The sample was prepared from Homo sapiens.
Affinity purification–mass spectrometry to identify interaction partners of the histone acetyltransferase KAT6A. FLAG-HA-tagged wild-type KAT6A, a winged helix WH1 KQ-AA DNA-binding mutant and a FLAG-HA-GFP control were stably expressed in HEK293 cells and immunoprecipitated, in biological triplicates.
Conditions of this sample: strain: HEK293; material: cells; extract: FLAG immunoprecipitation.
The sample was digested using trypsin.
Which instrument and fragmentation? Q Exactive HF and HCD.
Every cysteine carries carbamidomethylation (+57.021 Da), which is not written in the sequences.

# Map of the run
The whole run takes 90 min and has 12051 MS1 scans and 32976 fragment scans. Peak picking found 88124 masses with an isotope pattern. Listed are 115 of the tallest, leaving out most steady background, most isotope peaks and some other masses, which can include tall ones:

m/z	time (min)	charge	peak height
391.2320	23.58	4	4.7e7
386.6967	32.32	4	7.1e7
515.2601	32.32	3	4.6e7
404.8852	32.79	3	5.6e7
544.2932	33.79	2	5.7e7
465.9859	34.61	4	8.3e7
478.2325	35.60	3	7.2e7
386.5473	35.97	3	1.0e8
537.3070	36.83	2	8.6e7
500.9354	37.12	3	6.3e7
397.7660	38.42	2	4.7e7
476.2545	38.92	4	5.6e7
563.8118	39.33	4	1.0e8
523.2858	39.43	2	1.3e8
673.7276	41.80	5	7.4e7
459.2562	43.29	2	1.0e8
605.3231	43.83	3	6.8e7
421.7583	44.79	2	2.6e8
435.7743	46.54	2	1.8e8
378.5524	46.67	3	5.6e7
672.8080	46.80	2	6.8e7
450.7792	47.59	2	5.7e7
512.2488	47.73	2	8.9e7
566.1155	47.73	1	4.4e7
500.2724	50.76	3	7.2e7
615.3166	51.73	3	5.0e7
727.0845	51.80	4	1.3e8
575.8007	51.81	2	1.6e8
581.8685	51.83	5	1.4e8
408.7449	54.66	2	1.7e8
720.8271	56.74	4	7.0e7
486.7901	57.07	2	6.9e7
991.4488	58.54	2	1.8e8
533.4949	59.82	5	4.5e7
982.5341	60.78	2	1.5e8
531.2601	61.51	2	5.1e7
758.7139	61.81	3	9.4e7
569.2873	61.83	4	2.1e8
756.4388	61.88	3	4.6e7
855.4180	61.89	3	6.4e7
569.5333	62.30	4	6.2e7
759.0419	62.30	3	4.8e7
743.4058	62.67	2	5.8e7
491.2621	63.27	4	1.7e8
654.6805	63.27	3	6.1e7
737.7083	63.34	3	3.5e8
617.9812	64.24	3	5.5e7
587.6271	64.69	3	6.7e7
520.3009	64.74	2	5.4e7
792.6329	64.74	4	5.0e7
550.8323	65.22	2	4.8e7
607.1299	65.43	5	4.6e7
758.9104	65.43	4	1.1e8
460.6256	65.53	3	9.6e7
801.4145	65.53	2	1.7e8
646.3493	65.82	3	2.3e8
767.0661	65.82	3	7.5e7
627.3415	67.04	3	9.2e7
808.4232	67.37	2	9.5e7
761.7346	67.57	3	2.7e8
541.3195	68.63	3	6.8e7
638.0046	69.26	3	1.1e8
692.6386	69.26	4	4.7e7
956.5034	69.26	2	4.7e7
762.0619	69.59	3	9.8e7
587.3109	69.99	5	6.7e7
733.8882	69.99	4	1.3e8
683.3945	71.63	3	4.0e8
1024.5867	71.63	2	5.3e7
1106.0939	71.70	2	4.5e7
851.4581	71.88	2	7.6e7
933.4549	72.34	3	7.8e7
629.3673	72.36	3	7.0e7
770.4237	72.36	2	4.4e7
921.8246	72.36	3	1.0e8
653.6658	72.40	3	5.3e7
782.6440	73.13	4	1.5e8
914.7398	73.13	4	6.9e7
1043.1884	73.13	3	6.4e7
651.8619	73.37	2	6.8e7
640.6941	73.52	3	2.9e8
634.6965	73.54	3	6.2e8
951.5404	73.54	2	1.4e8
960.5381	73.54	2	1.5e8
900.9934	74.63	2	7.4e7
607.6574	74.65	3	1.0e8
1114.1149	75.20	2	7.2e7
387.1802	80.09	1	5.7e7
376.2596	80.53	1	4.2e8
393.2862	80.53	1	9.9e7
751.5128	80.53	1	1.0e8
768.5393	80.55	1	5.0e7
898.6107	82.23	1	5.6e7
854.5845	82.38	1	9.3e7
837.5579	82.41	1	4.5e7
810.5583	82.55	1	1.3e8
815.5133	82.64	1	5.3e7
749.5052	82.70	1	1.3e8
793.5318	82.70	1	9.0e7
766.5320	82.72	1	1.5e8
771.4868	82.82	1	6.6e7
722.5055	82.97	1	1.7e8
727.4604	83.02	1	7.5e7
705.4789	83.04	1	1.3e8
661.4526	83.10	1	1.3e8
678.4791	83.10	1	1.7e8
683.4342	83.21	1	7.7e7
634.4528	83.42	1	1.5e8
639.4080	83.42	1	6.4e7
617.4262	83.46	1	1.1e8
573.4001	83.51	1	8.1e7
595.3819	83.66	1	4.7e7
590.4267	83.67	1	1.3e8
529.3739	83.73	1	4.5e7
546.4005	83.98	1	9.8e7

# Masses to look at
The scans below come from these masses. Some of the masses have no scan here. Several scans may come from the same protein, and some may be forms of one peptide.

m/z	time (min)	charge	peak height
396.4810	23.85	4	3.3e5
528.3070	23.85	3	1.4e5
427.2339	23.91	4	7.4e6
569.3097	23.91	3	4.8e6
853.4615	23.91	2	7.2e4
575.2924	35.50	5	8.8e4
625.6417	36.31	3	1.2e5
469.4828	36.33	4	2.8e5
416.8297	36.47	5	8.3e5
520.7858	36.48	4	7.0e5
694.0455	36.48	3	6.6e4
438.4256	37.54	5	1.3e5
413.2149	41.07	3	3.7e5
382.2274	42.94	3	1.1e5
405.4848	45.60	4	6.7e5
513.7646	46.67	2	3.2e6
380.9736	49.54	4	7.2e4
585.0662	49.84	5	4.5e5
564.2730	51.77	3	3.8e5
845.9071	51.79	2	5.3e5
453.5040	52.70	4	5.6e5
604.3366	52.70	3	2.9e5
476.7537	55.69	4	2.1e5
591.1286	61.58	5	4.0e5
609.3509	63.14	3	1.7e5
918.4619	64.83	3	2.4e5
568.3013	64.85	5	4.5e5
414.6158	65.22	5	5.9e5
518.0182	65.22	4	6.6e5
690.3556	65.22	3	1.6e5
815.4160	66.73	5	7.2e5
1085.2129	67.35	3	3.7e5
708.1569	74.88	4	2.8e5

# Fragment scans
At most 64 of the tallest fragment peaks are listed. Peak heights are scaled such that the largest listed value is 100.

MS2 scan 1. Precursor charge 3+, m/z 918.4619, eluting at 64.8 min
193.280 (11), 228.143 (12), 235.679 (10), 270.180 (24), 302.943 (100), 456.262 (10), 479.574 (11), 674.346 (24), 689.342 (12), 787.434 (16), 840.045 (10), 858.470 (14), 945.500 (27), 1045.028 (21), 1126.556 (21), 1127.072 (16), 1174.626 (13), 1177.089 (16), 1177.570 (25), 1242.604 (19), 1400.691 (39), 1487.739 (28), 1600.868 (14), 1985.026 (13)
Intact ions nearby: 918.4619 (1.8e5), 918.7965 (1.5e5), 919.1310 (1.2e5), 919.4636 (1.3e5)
Fragment annotation: 674.35 = y5; 787.43 = y6; 858.47 = y7; 945.50 = y8; 1174.63 = y10; 1400.69 = y12; 1487.74 = y13; 1045.03 = y19++; 1126.56 = y20++; 1177.09 = y21++; 1242.60 = y22++; 270.18 = b3
Proposed peptide: LGVMTYSDTGKLSPETQSAIEQEIR 90%

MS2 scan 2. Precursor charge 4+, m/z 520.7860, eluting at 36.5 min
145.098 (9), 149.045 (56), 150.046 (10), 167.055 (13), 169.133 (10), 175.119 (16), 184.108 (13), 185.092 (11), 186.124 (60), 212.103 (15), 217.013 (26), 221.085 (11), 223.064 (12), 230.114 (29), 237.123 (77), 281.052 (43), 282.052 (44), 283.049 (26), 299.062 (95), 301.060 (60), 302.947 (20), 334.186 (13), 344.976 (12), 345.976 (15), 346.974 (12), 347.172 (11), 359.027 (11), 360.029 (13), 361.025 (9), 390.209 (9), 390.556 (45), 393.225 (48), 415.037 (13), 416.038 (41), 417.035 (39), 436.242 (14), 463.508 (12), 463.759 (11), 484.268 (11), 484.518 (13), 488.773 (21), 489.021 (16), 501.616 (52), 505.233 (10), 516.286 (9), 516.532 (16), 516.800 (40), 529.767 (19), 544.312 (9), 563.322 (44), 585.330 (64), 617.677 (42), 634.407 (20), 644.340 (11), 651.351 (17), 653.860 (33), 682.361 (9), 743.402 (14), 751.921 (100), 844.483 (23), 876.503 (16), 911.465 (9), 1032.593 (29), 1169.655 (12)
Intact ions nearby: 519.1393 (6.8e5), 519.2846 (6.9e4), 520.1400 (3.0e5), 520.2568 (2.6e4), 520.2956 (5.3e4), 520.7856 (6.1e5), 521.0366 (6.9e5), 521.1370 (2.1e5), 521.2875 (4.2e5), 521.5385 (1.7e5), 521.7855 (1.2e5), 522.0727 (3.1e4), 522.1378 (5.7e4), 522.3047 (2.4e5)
Fragment annotation: 175.12 = y1; 393.23 = y3; 634.41 = y5; 876.50 = y7; 1032.59 = y9; 516.80 = y9++; 1169.66 = y10; 585.33 = y10++; 390.56 = y10+++; 653.86 = y11++; 436.24 = y11+++; 751.92 = y13++; 501.62 = y13+++; 544.31 = y14+++; 844.48 = y15++; 563.32 = y15+++; 617.68 = y16+++; 463.51 = y16++++; 488.77 = y17++++; 230.11 = b3; 911.47 = b9; 743.40 = y13-NH3++; 212.10 = b3-H2O; 516.29 = prec-H2O++++; 516.53 = prec-NH3++++; 186.12 = internal GK; 334.19 = internal PVH; 463.76 = y16++++ 13C; 489.02 = y17++++ 13C
Proposed peptide: GATYGKPVHHGVNQLKFAR 99%

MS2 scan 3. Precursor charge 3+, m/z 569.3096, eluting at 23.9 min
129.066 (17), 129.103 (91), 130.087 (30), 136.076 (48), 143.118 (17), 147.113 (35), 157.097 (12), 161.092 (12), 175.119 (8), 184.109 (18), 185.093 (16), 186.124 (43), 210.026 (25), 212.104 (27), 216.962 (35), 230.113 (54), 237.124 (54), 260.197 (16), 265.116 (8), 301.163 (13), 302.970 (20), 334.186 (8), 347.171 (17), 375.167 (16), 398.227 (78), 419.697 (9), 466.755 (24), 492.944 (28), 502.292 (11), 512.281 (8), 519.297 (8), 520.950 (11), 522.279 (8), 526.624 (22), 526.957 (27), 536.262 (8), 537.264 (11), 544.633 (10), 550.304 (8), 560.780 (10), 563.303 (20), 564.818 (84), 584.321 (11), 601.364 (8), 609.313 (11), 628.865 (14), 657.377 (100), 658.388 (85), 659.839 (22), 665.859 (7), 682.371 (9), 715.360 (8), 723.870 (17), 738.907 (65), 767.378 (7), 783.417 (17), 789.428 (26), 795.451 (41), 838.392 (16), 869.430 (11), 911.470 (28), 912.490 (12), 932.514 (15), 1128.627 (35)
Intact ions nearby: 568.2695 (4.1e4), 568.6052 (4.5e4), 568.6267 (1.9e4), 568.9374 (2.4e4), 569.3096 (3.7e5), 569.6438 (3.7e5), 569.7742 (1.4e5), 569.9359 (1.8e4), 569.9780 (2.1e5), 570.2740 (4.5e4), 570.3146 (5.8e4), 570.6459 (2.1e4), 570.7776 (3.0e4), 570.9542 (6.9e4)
Compared with scan 2, the neutral mass is about 374.21 Da lighter. Shared peaks include scan 2's b3 and b9. Shifted by that mass, divided by the ion's charge: scan 2's y5 to 260.20 (y2 here), y7 to 502.29 (y4 here), y9 to 658.39 (y6 here), y10 to 795.45 (y7 here), y10++ to 398.23 (y7++ here).
Fragment annotation: 147.11 = y1; 260.20 = y2; 502.29 = y4; 601.36 = y5; 658.39 = y6; 795.45 = y7; 398.23 = y7++; 932.51 = y8; 466.76 = y8++; 1128.63 = y10; 564.82 = y10++; 628.87 = y11++; 657.38 = y12++; 738.91 = y13++; 492.94 = y13+++; 789.43 = y14++; 526.62 = y14+++; 550.30 = y15+++; 129.07 = b2; 230.11 = b3; 911.47 = b9; 659.84 = b13++; 723.87 = b14++; 129.10 = y1-H2O; 130.09 = y1-NH3; 212.10 = b3-H2O; 375.17 = b4-H2O; 715.36 = b14-NH3++; 563.30 = prec-H2O+++; 157.10 = internal GV; 186.12 = internal GK; 237.12 = internal TY-CO; 265.12 = internal TY; 334.19 = internal PVH; 136.08 = Imm-Y; 526.96 = y14+++ 13C
Proposed peptide: GATYGKPVHHGVNQLK 99%

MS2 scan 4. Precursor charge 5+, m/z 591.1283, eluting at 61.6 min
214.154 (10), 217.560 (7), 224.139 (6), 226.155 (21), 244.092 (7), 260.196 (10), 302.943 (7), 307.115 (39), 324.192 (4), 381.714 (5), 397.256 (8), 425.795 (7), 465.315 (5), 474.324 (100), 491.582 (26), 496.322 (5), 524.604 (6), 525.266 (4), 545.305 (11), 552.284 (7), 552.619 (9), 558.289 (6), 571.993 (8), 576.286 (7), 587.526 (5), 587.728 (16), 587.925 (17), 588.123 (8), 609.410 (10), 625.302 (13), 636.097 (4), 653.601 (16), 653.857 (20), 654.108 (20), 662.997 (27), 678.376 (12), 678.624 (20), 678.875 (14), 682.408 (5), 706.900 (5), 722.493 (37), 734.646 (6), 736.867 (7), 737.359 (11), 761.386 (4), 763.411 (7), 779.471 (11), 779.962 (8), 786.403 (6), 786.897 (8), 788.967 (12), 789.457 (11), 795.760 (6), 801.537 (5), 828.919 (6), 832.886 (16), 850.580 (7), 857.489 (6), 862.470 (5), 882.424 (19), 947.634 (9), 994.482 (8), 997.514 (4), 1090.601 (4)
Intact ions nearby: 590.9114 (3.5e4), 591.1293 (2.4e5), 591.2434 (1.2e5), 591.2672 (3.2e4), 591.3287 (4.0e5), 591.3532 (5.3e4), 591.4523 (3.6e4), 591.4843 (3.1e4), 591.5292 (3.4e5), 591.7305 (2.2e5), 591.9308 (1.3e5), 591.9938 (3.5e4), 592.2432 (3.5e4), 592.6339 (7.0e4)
Fragment annotation: 260.20 = y2; 397.26 = y3; 496.32 = y4; 609.41 = y5; 722.49 = y6; 850.58 = y7; 425.80 = y7++; 947.63 = y8; 474.32 = y8++; 788.97 = y14++; 857.49 = y15++; 571.99 = y15+++; 779.96 = y14-H2O++; 224.14 = b2-H2O; 324.19 = b3-NH3; 763.41 = b7-NH3; 381.71 = b7-H2O++; 862.47 = b8-NH3; 1090.60 = b10-NH3; 545.31 = b10-H2O++; 736.87 = b13-H2O++; 737.36 = b13-NH3++; 786.40 = b14-H2O++; 786.90 = b14-NH3++; 994.48 = b18-NH3++; 214.15 = a2; 587.53 = prec-H2O^5; 587.73 = prec-NH3^5; 226.16 = internal PK; 244.09 = internal QD; 587.93 = prec-NH3^5 13C; 588.12 = prec-NH3^5 13C2
Proposed peptide: QLVARPDVVEMHDVTAQDPKLLVHLK 90%

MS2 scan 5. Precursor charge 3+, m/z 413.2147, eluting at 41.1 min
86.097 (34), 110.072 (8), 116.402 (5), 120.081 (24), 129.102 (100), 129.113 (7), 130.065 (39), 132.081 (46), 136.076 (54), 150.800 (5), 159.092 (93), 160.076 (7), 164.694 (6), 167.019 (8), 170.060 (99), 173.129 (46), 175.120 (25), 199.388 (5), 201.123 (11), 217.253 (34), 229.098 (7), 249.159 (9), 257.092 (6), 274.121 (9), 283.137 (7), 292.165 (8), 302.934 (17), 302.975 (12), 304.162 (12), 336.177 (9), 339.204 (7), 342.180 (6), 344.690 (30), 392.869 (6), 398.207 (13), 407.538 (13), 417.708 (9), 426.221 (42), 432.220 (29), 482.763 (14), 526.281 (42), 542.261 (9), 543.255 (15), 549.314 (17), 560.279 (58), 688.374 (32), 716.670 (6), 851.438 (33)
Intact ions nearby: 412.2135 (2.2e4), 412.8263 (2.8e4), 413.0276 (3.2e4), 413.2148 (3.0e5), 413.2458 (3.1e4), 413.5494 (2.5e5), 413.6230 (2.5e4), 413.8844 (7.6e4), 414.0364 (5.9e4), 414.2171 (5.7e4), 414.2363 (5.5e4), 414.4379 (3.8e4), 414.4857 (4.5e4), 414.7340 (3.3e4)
Fragment annotation: 175.12 = y1; 304.16 = y2; 432.22 = y3; 560.28 = y4; 688.37 = y5; 344.69 = y5++; 851.44 = y6; 426.22 = y6++; 482.76 = y7++; 526.28 = y8++; 274.12 = b2; 543.26 = y4-NH3; 336.18 = y5-NH3++; 417.71 = y6-NH3++; 407.54 = prec-NH3+++; 173.13 = internal SL-CO; 201.12 = internal SL; 292.17 = internal YK; 86.10 = Imm-L/I; 129.11 = Imm-R; 136.08 = Imm-Y; 159.09 = Imm-W
Proposed peptide: WSLYKQQER 99%

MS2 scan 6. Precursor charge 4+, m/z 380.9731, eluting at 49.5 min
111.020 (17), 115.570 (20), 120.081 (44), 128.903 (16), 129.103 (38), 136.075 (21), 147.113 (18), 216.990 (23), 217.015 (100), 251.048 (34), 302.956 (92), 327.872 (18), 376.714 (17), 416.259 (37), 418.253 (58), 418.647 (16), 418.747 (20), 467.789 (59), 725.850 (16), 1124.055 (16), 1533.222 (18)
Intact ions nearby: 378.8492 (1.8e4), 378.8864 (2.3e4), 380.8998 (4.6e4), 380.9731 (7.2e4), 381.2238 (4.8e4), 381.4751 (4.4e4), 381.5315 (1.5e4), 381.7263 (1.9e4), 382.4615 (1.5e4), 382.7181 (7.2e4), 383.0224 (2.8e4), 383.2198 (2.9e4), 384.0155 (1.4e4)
Fragment annotation: 418.25 = y6++; 467.79 = y7++; 129.10 = b2++; 376.71 = prec-NH3++++; 120.08 = Imm-F
Proposed peptide: KKQSDVMRFLLR 75% / other 25%

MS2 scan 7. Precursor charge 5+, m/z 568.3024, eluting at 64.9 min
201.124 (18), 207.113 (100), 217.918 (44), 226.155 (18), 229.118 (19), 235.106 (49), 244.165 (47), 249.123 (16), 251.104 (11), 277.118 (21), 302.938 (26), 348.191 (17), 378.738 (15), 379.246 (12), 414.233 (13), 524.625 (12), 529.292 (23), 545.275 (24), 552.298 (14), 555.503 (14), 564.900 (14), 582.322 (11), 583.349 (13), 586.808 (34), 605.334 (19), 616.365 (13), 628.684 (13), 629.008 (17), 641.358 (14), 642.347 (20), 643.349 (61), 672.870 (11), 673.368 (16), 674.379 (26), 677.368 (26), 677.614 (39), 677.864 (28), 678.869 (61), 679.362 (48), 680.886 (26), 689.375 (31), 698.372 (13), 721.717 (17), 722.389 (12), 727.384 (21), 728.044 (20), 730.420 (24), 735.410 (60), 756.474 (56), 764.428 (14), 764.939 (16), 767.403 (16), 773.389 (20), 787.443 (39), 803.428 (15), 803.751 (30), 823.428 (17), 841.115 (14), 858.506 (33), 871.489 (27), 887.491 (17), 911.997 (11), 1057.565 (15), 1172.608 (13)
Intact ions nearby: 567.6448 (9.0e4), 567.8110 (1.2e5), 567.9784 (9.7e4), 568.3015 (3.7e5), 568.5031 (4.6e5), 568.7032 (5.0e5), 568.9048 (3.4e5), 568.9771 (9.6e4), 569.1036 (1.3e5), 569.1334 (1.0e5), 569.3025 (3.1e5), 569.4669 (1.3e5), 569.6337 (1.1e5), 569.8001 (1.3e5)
Fragment annotation: 244.17 = y2; 201.12 = y5+++; 787.44 = y6; 605.33 = y9++; 698.37 = y11++; 887.49 = y14++; 727.38 = y17+++; 803.43 = y19+++; 841.12 = y20+++; 545.28 = b5; 773.39 = b7; 226.16 = y2-H2O; 583.35 = y5-H2O; 689.38 = y11-H2O++; 207.11 = b4-NH3++; 564.90 = prec-NH3^5; 379.25 = internal KLH; 414.23 = internal GKID
Proposed peptide: MGKIDIDYQKLHDAFFKWQTKPK 99%

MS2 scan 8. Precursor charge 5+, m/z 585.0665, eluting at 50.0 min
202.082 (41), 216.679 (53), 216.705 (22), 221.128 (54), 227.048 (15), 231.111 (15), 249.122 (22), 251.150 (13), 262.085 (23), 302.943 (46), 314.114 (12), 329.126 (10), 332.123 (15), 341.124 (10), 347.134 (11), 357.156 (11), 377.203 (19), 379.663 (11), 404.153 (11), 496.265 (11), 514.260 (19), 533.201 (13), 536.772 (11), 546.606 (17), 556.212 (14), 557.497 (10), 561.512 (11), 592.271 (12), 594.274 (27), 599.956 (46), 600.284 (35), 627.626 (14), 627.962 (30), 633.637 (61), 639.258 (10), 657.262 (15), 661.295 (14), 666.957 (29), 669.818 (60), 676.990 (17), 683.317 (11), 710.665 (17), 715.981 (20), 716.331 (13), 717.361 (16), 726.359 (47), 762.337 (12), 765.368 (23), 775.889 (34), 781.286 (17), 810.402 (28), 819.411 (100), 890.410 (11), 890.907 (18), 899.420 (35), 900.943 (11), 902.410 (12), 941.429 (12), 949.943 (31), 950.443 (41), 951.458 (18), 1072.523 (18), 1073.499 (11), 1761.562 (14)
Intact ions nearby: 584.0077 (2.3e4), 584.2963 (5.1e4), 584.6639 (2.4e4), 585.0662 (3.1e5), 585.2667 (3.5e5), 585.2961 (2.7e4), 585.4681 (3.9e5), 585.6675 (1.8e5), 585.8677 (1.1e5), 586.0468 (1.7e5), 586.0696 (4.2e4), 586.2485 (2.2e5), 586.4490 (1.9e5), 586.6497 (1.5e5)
Fragment annotation: none made
Proposed peptide: no reliable match

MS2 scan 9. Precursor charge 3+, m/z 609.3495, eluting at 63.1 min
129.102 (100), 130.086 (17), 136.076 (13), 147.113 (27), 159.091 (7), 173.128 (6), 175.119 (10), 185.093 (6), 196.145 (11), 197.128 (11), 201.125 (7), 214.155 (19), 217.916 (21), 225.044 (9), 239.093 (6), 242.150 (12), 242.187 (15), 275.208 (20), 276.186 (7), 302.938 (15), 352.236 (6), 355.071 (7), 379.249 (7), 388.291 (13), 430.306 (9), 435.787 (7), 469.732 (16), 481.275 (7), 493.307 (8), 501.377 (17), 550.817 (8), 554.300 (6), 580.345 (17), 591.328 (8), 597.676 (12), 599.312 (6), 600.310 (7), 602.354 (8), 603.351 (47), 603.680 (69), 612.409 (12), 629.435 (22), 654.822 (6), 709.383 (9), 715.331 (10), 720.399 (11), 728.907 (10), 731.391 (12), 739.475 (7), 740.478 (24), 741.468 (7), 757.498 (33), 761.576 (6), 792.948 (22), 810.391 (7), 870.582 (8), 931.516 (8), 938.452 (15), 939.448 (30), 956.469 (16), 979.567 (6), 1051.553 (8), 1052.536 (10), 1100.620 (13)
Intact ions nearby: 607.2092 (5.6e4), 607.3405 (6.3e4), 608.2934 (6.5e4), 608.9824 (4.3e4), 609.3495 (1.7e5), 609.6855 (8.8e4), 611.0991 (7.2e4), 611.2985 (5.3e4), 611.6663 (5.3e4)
Fragment annotation: 147.11 = y1; 275.21 = y2; 388.29 = y3; 501.38 = y4; 629.44 = y5; 757.50 = y6; 379.25 = y6++; 870.58 = y7; 435.79 = y7++; 493.31 = y8++; 1100.62 = y9; 550.82 = y9++; 728.91 = y12++; 792.95 = y13++; 242.15 = b2; 956.47 = b8; 599.31 = b10++; 129.10 = y1-H2O; 130.09 = y1-NH3; 612.41 = y5-NH3; 740.48 = y6-NH3; 720.40 = y12-NH3++; 352.24 = b3-H2O; 481.28 = b4-NH3; 580.35 = b5-NH3; 709.38 = b6-NH3; 938.45 = b8-H2O; 939.45 = b8-NH3; 469.73 = b8-H2O++; 1051.55 = b9-H2O; 1052.54 = b9-NH3; 654.82 = b11-NH3++; 214.16 = a2; 603.35 = prec-H2O+++; 603.68 = prec-NH3+++; 242.19 = internal IK
Proposed peptide: QIKQVEDDIQQLLKK 99%

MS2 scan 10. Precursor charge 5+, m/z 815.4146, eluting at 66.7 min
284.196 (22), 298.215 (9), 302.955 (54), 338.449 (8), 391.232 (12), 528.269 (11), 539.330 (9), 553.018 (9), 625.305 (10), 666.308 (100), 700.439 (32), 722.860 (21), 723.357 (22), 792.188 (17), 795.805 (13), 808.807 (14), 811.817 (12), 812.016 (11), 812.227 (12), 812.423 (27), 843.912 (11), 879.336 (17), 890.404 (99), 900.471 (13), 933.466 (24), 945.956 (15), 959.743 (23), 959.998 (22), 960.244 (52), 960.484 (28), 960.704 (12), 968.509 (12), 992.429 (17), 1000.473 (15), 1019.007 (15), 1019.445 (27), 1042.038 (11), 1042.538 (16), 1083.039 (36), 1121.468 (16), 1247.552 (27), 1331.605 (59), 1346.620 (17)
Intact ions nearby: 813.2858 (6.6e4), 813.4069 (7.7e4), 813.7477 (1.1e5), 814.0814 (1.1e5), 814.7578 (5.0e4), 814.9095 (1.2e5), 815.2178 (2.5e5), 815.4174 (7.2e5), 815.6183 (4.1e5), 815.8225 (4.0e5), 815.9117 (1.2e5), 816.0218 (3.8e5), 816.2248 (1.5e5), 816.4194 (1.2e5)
Fragment annotation: none made
Proposed peptide: unassigned

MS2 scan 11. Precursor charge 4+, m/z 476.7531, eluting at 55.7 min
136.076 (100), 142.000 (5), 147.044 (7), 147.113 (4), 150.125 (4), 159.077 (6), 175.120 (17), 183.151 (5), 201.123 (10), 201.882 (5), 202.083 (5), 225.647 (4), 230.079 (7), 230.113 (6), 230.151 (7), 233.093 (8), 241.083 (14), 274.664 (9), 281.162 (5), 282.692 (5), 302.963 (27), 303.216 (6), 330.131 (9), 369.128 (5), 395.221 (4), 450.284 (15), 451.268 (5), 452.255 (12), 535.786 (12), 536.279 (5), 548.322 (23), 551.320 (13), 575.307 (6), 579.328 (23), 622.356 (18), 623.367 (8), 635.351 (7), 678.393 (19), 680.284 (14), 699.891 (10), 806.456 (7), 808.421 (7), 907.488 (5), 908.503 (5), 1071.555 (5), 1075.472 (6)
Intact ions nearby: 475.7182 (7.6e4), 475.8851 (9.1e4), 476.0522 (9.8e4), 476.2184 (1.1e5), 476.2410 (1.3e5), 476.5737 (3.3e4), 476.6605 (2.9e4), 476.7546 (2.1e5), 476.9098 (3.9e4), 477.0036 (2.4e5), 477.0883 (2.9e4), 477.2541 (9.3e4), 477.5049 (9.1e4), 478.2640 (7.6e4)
Fragment annotation: 175.12 = y1; 303.22 = y2; 450.28 = y3; 225.65 = y3++; 579.33 = y4; 678.39 = y5; 806.46 = y6; 535.79 = y8++; 699.89 = y11++; 281.16 = y4-H2O++; 395.22 = y6-NH3++; 202.08 = internal ND-CO; 230.08 = internal ND; 230.11 = internal TQ; 230.15 = internal TK; 136.08 = Imm-Y
Proposed peptide: YNDITKVYTQVEFKR 99%

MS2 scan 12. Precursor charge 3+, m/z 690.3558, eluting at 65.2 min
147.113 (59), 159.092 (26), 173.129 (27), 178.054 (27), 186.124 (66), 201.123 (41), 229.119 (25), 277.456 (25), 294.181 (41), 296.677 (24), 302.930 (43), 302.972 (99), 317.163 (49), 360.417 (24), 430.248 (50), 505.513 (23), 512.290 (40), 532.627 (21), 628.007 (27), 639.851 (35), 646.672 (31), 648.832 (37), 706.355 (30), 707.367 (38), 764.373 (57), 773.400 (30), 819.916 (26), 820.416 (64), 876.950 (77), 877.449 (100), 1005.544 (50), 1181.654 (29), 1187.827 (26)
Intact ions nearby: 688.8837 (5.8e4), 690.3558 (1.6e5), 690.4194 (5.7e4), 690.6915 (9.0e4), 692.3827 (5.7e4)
Fragment annotation: 147.11 = y1; 294.18 = y2; 512.29 = y4; 764.37 = y6; 877.45 = y7; 1005.54 = y8; 648.83 = y10++; 706.36 = y11++; 820.42 = y13++; 876.95 = y14++; 646.67 = y16+++; 317.16 = b3; 430.25 = b4; 773.40 = b7; 186.12 = internal GK; 201.12 = internal ID-CO; 229.12 = internal ID
Proposed peptide: MGKIDIDYQKLHDAFFK 99%

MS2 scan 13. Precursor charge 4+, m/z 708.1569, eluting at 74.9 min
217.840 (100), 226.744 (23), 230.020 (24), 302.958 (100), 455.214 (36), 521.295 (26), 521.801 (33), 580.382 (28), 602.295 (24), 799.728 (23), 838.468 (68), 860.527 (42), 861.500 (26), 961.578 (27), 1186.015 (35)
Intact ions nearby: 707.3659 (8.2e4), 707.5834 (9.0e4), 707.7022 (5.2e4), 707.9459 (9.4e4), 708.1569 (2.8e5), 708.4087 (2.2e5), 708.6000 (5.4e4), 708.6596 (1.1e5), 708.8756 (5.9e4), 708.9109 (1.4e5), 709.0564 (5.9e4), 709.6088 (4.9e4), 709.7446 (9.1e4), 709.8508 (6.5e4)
Fragment annotation: 860.53 = y7; 961.58 = y8; 838.47 = y14++; 521.30 = b9++; 455.21 = internal PIED; 521.80 = b9++ 13C
Proposed peptide: KLEKATQELIPIEDFITPLKFLDK 60% / other 40%

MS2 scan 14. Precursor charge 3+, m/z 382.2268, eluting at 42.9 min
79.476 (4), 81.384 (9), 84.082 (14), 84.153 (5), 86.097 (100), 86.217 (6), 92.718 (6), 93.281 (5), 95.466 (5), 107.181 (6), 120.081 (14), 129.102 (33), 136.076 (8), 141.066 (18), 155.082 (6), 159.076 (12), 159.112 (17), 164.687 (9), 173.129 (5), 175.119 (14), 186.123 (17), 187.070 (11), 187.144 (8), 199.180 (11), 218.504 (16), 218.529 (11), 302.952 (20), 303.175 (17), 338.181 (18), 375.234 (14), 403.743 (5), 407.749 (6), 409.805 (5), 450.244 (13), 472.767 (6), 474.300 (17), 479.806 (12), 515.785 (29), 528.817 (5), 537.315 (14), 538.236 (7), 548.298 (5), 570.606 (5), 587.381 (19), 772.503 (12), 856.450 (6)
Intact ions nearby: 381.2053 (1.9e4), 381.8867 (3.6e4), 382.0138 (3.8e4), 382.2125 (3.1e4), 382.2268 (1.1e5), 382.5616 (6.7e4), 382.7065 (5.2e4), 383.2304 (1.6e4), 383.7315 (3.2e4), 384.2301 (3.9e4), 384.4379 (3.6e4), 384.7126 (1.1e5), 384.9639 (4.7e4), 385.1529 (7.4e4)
Fragment annotation: 175.12 = y1; 375.23 = y3; 474.30 = y4; 587.38 = y5; 772.50 = y7; 479.81 = y9++; 537.32 = y10++; 187.07 = b2; 159.08 = a2; 84.08 = Imm-K-NH3; 86.10 = Imm-L/I
Proposed peptide: ADSVGKLVTVR 99%

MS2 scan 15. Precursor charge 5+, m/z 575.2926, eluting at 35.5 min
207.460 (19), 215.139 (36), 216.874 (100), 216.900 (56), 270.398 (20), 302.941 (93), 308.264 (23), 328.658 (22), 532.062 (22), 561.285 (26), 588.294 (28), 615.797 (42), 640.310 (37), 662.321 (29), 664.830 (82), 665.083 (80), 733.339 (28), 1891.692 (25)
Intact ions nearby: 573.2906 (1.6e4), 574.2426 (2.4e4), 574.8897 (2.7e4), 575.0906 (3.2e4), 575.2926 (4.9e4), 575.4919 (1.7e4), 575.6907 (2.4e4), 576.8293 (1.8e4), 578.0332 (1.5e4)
Fragment annotation: none made
Proposed peptide: no confident match

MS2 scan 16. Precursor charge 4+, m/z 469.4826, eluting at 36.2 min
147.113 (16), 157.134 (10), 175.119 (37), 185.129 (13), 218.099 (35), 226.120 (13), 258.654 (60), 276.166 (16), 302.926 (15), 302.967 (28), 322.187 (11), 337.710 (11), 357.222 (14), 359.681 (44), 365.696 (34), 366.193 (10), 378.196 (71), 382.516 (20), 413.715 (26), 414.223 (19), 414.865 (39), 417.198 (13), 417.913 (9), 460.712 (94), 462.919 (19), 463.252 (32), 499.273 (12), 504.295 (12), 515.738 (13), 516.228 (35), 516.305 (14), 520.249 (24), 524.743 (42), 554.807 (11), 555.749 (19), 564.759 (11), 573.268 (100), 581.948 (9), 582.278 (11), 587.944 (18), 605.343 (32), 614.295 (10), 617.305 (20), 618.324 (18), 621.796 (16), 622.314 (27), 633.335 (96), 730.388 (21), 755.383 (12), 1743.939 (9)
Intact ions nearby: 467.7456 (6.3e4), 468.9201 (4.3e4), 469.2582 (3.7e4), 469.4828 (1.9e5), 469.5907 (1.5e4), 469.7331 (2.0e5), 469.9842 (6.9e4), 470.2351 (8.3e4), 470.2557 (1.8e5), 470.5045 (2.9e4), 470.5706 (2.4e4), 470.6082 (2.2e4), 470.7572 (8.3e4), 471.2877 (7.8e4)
Fragment annotation: 175.12 = y1; 516.31 = y4; 258.65 = y4++; 359.68 = y6++; 417.20 = y7++; 460.71 = y8++; 524.74 = y9++; 573.27 = y10++; 382.52 = y10+++; 621.80 = y11++; 414.87 = y11+++; 587.94 = y15+++; 357.22 = b3; 504.30 = b4; 633.34 = b5; 730.39 = b6; 365.70 = b6++; 414.22 = b7++; 499.27 = y4-NH3; 614.30 = y5-NH3; 515.74 = y9-H2O++; 516.23 = y9-NH3++; 564.76 = y10-NH3++; 605.34 = a5; 226.12 = internal PQ; 520.25 = internal SRFE
Proposed peptide: LSRFEPPQSDSDGQRR 99%

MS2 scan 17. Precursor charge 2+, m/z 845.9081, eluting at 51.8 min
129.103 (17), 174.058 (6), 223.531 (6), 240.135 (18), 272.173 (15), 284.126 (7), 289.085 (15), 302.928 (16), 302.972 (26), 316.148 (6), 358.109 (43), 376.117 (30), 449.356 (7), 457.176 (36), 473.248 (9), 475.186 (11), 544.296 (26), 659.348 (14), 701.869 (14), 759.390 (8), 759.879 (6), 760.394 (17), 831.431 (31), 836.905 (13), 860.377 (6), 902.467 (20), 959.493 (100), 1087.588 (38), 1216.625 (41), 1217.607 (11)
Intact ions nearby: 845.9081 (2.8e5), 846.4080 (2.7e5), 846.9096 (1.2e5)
Fragment annotation: 272.17 = y2; 473.25 = y4; 659.35 = y6; 760.39 = y7; 831.43 = y8; 902.47 = y9; 959.49 = y10; 1087.59 = y11; 544.30 = y11++; 1216.63 = y12; 701.87 = y14++; 759.39 = y15++; 174.06 = b1; 289.09 = b2; 376.12 = b3; 475.19 = b4; 860.38 = b8; 358.11 = b3-H2O; 457.18 = b4-H2O; 836.91 = prec-H2O++; 316.15 = internal SVE
Proposed peptide: (+42.01)-MDSVEKGAATSVSNPR 99%

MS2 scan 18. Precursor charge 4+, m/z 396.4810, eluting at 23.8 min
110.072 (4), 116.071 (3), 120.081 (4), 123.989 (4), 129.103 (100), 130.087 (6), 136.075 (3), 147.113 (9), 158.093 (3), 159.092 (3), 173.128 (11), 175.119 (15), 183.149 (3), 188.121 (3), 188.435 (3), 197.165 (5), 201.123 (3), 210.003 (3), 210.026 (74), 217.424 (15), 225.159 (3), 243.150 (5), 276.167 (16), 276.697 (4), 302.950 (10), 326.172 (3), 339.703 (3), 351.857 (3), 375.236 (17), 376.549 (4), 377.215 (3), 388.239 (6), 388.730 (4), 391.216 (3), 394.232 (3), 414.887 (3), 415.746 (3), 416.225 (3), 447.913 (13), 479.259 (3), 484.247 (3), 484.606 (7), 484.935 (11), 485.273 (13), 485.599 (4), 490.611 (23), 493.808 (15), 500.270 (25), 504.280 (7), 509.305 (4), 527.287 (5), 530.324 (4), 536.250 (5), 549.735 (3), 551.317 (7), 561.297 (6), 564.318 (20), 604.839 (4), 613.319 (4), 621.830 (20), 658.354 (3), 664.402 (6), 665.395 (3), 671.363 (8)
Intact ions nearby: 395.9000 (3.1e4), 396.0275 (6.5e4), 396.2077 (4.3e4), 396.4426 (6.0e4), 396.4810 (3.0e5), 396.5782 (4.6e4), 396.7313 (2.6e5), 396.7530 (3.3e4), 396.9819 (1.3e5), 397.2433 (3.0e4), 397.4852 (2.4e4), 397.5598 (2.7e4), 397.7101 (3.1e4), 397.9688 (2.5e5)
Fragment annotation: 175.12 = y1; 276.17 = y2; 375.24 = y3; 188.12 = y3++; 504.28 = y4; 561.30 = y5; 658.35 = y6; 500.27 = y9++; 564.32 = y10++; 376.55 = y10+++; 621.83 = y11++; 414.89 = y11+++; 671.36 = y12++; 447.91 = y12+++; 490.61 = y13+++; 604.84 = b11++; 158.09 = y1-NH3; 613.32 = y11-NH3++; 225.16 = b2-NH3
Proposed peptide: LKVDKGRQPGEVTR 99%

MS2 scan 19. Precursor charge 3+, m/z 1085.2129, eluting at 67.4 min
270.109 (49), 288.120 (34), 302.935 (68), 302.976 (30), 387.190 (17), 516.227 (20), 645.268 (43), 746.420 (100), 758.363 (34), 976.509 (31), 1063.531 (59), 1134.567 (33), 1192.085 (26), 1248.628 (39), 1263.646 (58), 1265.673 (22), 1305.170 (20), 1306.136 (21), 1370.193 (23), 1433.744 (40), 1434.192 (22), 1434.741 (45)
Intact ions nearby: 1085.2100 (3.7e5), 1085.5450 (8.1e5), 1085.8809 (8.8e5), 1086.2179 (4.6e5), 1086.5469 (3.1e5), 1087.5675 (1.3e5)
Fragment annotation: 746.42 = y6; 976.51 = y8; 1063.53 = y9; 1263.65 = y11; 1433.74 = y13; 1134.57 = y20++; 1192.09 = y21++; 1248.63 = y22++; 1305.17 = y23++; 1434.19 = y25++; 288.12 = b3; 387.19 = b4; 516.23 = b5; 645.27 = b6; 758.36 = b7; 270.11 = b3-H2O; 1434.74 = y13 13C
Proposed peptide: ASEVEEILDGNDEKYKAVSISTEPPTYLR 90%

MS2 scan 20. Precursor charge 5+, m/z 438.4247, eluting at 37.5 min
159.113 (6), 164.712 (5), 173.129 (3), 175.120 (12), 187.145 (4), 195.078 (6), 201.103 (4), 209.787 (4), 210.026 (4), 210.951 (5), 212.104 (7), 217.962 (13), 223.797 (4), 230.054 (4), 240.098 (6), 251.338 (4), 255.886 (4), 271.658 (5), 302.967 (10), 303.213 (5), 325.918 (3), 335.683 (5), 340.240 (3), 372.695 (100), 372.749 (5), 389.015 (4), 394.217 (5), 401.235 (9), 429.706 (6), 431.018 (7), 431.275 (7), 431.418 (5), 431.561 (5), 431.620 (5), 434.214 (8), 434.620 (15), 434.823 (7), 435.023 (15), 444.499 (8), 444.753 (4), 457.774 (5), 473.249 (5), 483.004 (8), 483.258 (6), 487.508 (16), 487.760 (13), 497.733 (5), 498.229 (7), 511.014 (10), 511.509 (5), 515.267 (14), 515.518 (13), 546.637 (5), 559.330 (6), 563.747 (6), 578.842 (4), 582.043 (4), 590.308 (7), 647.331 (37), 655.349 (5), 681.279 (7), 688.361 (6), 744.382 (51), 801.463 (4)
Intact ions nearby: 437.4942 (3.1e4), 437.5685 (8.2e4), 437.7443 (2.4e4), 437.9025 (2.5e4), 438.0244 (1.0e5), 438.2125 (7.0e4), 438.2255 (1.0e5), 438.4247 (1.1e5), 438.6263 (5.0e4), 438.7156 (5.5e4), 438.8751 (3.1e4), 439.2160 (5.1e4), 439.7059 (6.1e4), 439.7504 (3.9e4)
Fragment annotation: none made
Proposed peptide: unidentified

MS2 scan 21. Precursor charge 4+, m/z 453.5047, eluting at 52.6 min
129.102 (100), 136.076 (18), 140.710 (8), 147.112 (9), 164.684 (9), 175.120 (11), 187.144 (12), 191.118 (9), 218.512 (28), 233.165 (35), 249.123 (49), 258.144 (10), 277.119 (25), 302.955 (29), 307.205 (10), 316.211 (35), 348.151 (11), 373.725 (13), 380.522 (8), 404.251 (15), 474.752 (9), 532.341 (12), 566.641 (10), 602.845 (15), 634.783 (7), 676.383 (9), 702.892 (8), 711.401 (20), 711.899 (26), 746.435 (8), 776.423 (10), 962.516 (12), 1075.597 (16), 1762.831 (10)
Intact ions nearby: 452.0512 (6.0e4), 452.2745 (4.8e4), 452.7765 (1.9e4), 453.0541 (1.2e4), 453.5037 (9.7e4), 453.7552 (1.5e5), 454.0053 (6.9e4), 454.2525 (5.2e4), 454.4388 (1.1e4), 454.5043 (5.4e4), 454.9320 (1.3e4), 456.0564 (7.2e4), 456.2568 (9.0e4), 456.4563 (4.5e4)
Fragment annotation: 147.11 = y1; 404.25 = y3; 532.34 = y4; 316.21 = y5++; 746.44 = y6; 373.73 = y6++; 962.52 = y8; 1075.60 = y9; 711.40 = y12++; 566.64 = y14+++; 129.10 = y1-H2O; 258.14 = y2-H2O; 307.21 = y5-H2O++; 702.89 = y12-NH3++; 233.17 = a2; 711.90 = y12++ 13C
Proposed peptide: IFEAFKLTDDVKKEK 99%

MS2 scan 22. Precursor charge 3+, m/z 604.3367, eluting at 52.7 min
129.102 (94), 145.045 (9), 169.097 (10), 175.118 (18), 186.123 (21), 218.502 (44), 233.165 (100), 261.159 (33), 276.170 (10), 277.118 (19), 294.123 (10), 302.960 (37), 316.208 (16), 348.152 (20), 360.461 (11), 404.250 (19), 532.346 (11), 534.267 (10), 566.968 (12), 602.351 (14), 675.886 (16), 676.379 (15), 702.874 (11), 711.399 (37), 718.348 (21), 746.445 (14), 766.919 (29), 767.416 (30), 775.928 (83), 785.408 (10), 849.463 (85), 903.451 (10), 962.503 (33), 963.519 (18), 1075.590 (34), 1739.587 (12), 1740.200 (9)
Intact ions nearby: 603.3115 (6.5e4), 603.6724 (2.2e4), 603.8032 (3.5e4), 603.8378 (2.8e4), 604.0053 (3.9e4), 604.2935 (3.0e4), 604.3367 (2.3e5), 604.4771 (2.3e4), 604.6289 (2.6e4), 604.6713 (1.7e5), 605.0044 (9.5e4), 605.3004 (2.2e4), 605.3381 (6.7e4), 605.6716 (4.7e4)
The same neutral mass as scan 21, at another charge and at about the same time. The peaks in common include scan 21's y3, y4, y5++, y6, y8, y9 and y12++.
Fragment annotation: 404.25 = y3; 532.35 = y4; 316.21 = y5++; 746.45 = y6; 962.50 = y8; 1075.59 = y9; 602.35 = y10++; 675.89 = y11++; 711.40 = y12++; 775.93 = y13++; 849.46 = y14++; 261.16 = b2; 129.10 = y1-H2O; 766.92 = y13-H2O++; 767.42 = y13-NH3++; 233.17 = a2; 276.17 = internal FK; 277.12 = internal FE; 348.15 = internal FEA
Proposed peptide: IFEAFKLTDDVKKEK 99%

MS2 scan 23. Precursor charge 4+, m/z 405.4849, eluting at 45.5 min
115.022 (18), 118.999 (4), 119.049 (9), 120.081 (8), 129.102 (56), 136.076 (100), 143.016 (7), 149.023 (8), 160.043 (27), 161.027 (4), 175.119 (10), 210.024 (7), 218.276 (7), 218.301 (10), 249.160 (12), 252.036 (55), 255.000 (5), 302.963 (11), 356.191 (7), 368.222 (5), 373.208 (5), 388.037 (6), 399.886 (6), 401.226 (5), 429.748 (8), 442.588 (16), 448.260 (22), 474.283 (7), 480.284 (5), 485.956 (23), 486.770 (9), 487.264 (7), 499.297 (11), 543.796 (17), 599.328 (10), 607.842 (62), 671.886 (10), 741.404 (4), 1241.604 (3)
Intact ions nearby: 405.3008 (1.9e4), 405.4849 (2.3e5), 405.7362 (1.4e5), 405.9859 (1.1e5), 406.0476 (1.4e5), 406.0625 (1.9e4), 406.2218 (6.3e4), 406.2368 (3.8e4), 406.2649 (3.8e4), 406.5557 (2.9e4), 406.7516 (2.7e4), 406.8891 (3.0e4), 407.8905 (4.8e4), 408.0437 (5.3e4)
Fragment annotation: 175.12 = y1; 474.28 = y3; 373.21 = y5++; 429.75 = y6++; 486.77 = y7++; 543.80 = y8++; 607.84 = y9++; 671.89 = y10++; 448.26 = y10+++; 485.96 = y11+++; 599.33 = y9-NH3++; 249.16 = a2; 401.23 = prec-NH3++++; 136.08 = Imm-Y
Proposed peptide: YLKKNNLRDWLR 99%

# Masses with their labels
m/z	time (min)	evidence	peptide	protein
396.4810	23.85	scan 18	LKVDKGRQPGEVTR	TRIM26
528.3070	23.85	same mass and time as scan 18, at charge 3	LKVDKGRQPGEVTR	TRIM26
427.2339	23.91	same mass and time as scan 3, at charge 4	GATYGKPVHHGVNQLK	RPL15
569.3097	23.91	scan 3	GATYGKPVHHGVNQLK	RPL15
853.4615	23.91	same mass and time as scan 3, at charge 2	GATYGKPVHHGVNQLK	RPL15
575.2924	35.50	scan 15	unknown	-
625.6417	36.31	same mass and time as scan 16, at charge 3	LSRFEPPQSDSDGQRR	U2SURP
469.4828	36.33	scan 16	LSRFEPPQSDSDGQRR	U2SURP
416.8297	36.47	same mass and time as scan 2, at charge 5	GATYGKPVHHGVNQLKFAR	RPL15
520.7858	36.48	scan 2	GATYGKPVHHGVNQLKFAR	RPL15
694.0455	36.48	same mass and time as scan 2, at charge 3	GATYGKPVHHGVNQLKFAR	RPL15
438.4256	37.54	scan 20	unknown	-
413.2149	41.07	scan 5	WSLYKQQER	MRPL40
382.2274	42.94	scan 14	ADSVGKLVTVR	MCM7
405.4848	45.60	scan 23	YLKKNNLRDWLR	RPL22 (or a close relative)
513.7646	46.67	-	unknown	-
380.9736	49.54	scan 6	KKQSDVMRFLLR (uncertain)	RPL15, if the peptide is right
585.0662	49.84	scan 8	unknown	-
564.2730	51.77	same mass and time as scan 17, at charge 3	(+42.01)-MDSVEKGAATSVSNPR	CMAS
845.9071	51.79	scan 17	(+42.01)-MDSVEKGAATSVSNPR	CMAS
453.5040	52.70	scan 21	IFEAFKLTDDVKKEK	SF3B2
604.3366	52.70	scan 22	IFEAFKLTDDVKKEK	SF3B2
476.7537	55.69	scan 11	YNDITKVYTQVEFKR	MRPL40
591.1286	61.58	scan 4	QLVARPDVVEMHDVTAQDPKLLVHLK	SF3B2
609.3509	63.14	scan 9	QIKQVEDDIQQLLKK	PSMC2
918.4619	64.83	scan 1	LGVMTYSDTGKLSPETQSAIEQEIR	YME1L1
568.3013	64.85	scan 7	MGKIDIDYQKLHDAFFKWQTKPK	SF3B2
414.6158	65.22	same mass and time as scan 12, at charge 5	MGKIDIDYQKLHDAFFK	SF3B2
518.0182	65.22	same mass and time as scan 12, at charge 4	MGKIDIDYQKLHDAFFK	SF3B2
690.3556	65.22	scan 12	MGKIDIDYQKLHDAFFK	SF3B2
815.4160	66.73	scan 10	unknown	-
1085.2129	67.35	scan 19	ASEVEEILDGNDEKYKAVSISTEPPTYLR	SMARCB1
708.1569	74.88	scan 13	KLEKATQELIPIEDFITPLKFLDK (uncertain)	MRPL40, if the peptide is right

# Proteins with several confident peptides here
- Scans 2 and 3: 2 peptides of Large ribosomal subunit protein eL15 (RPL15, P61313). These scans cover residues 78-96 of its 204 residues. Scan 6 may belong here too.
- Scans 4, 7, 12, 21 and 22: 4 peptides of Splicing factor 3B subunit 2 (SF3B2, Q13435). These scans cover residues 389-403, 467-492 and 561-583 of its 895 residues.
- Scans 5 and 11: 2 peptides of Large ribosomal subunit protein mL40 (MRPL40, Q9NQ50). These scans cover residues 121-129 and 192-206 of its 206 residues. Scan 13 may belong here too.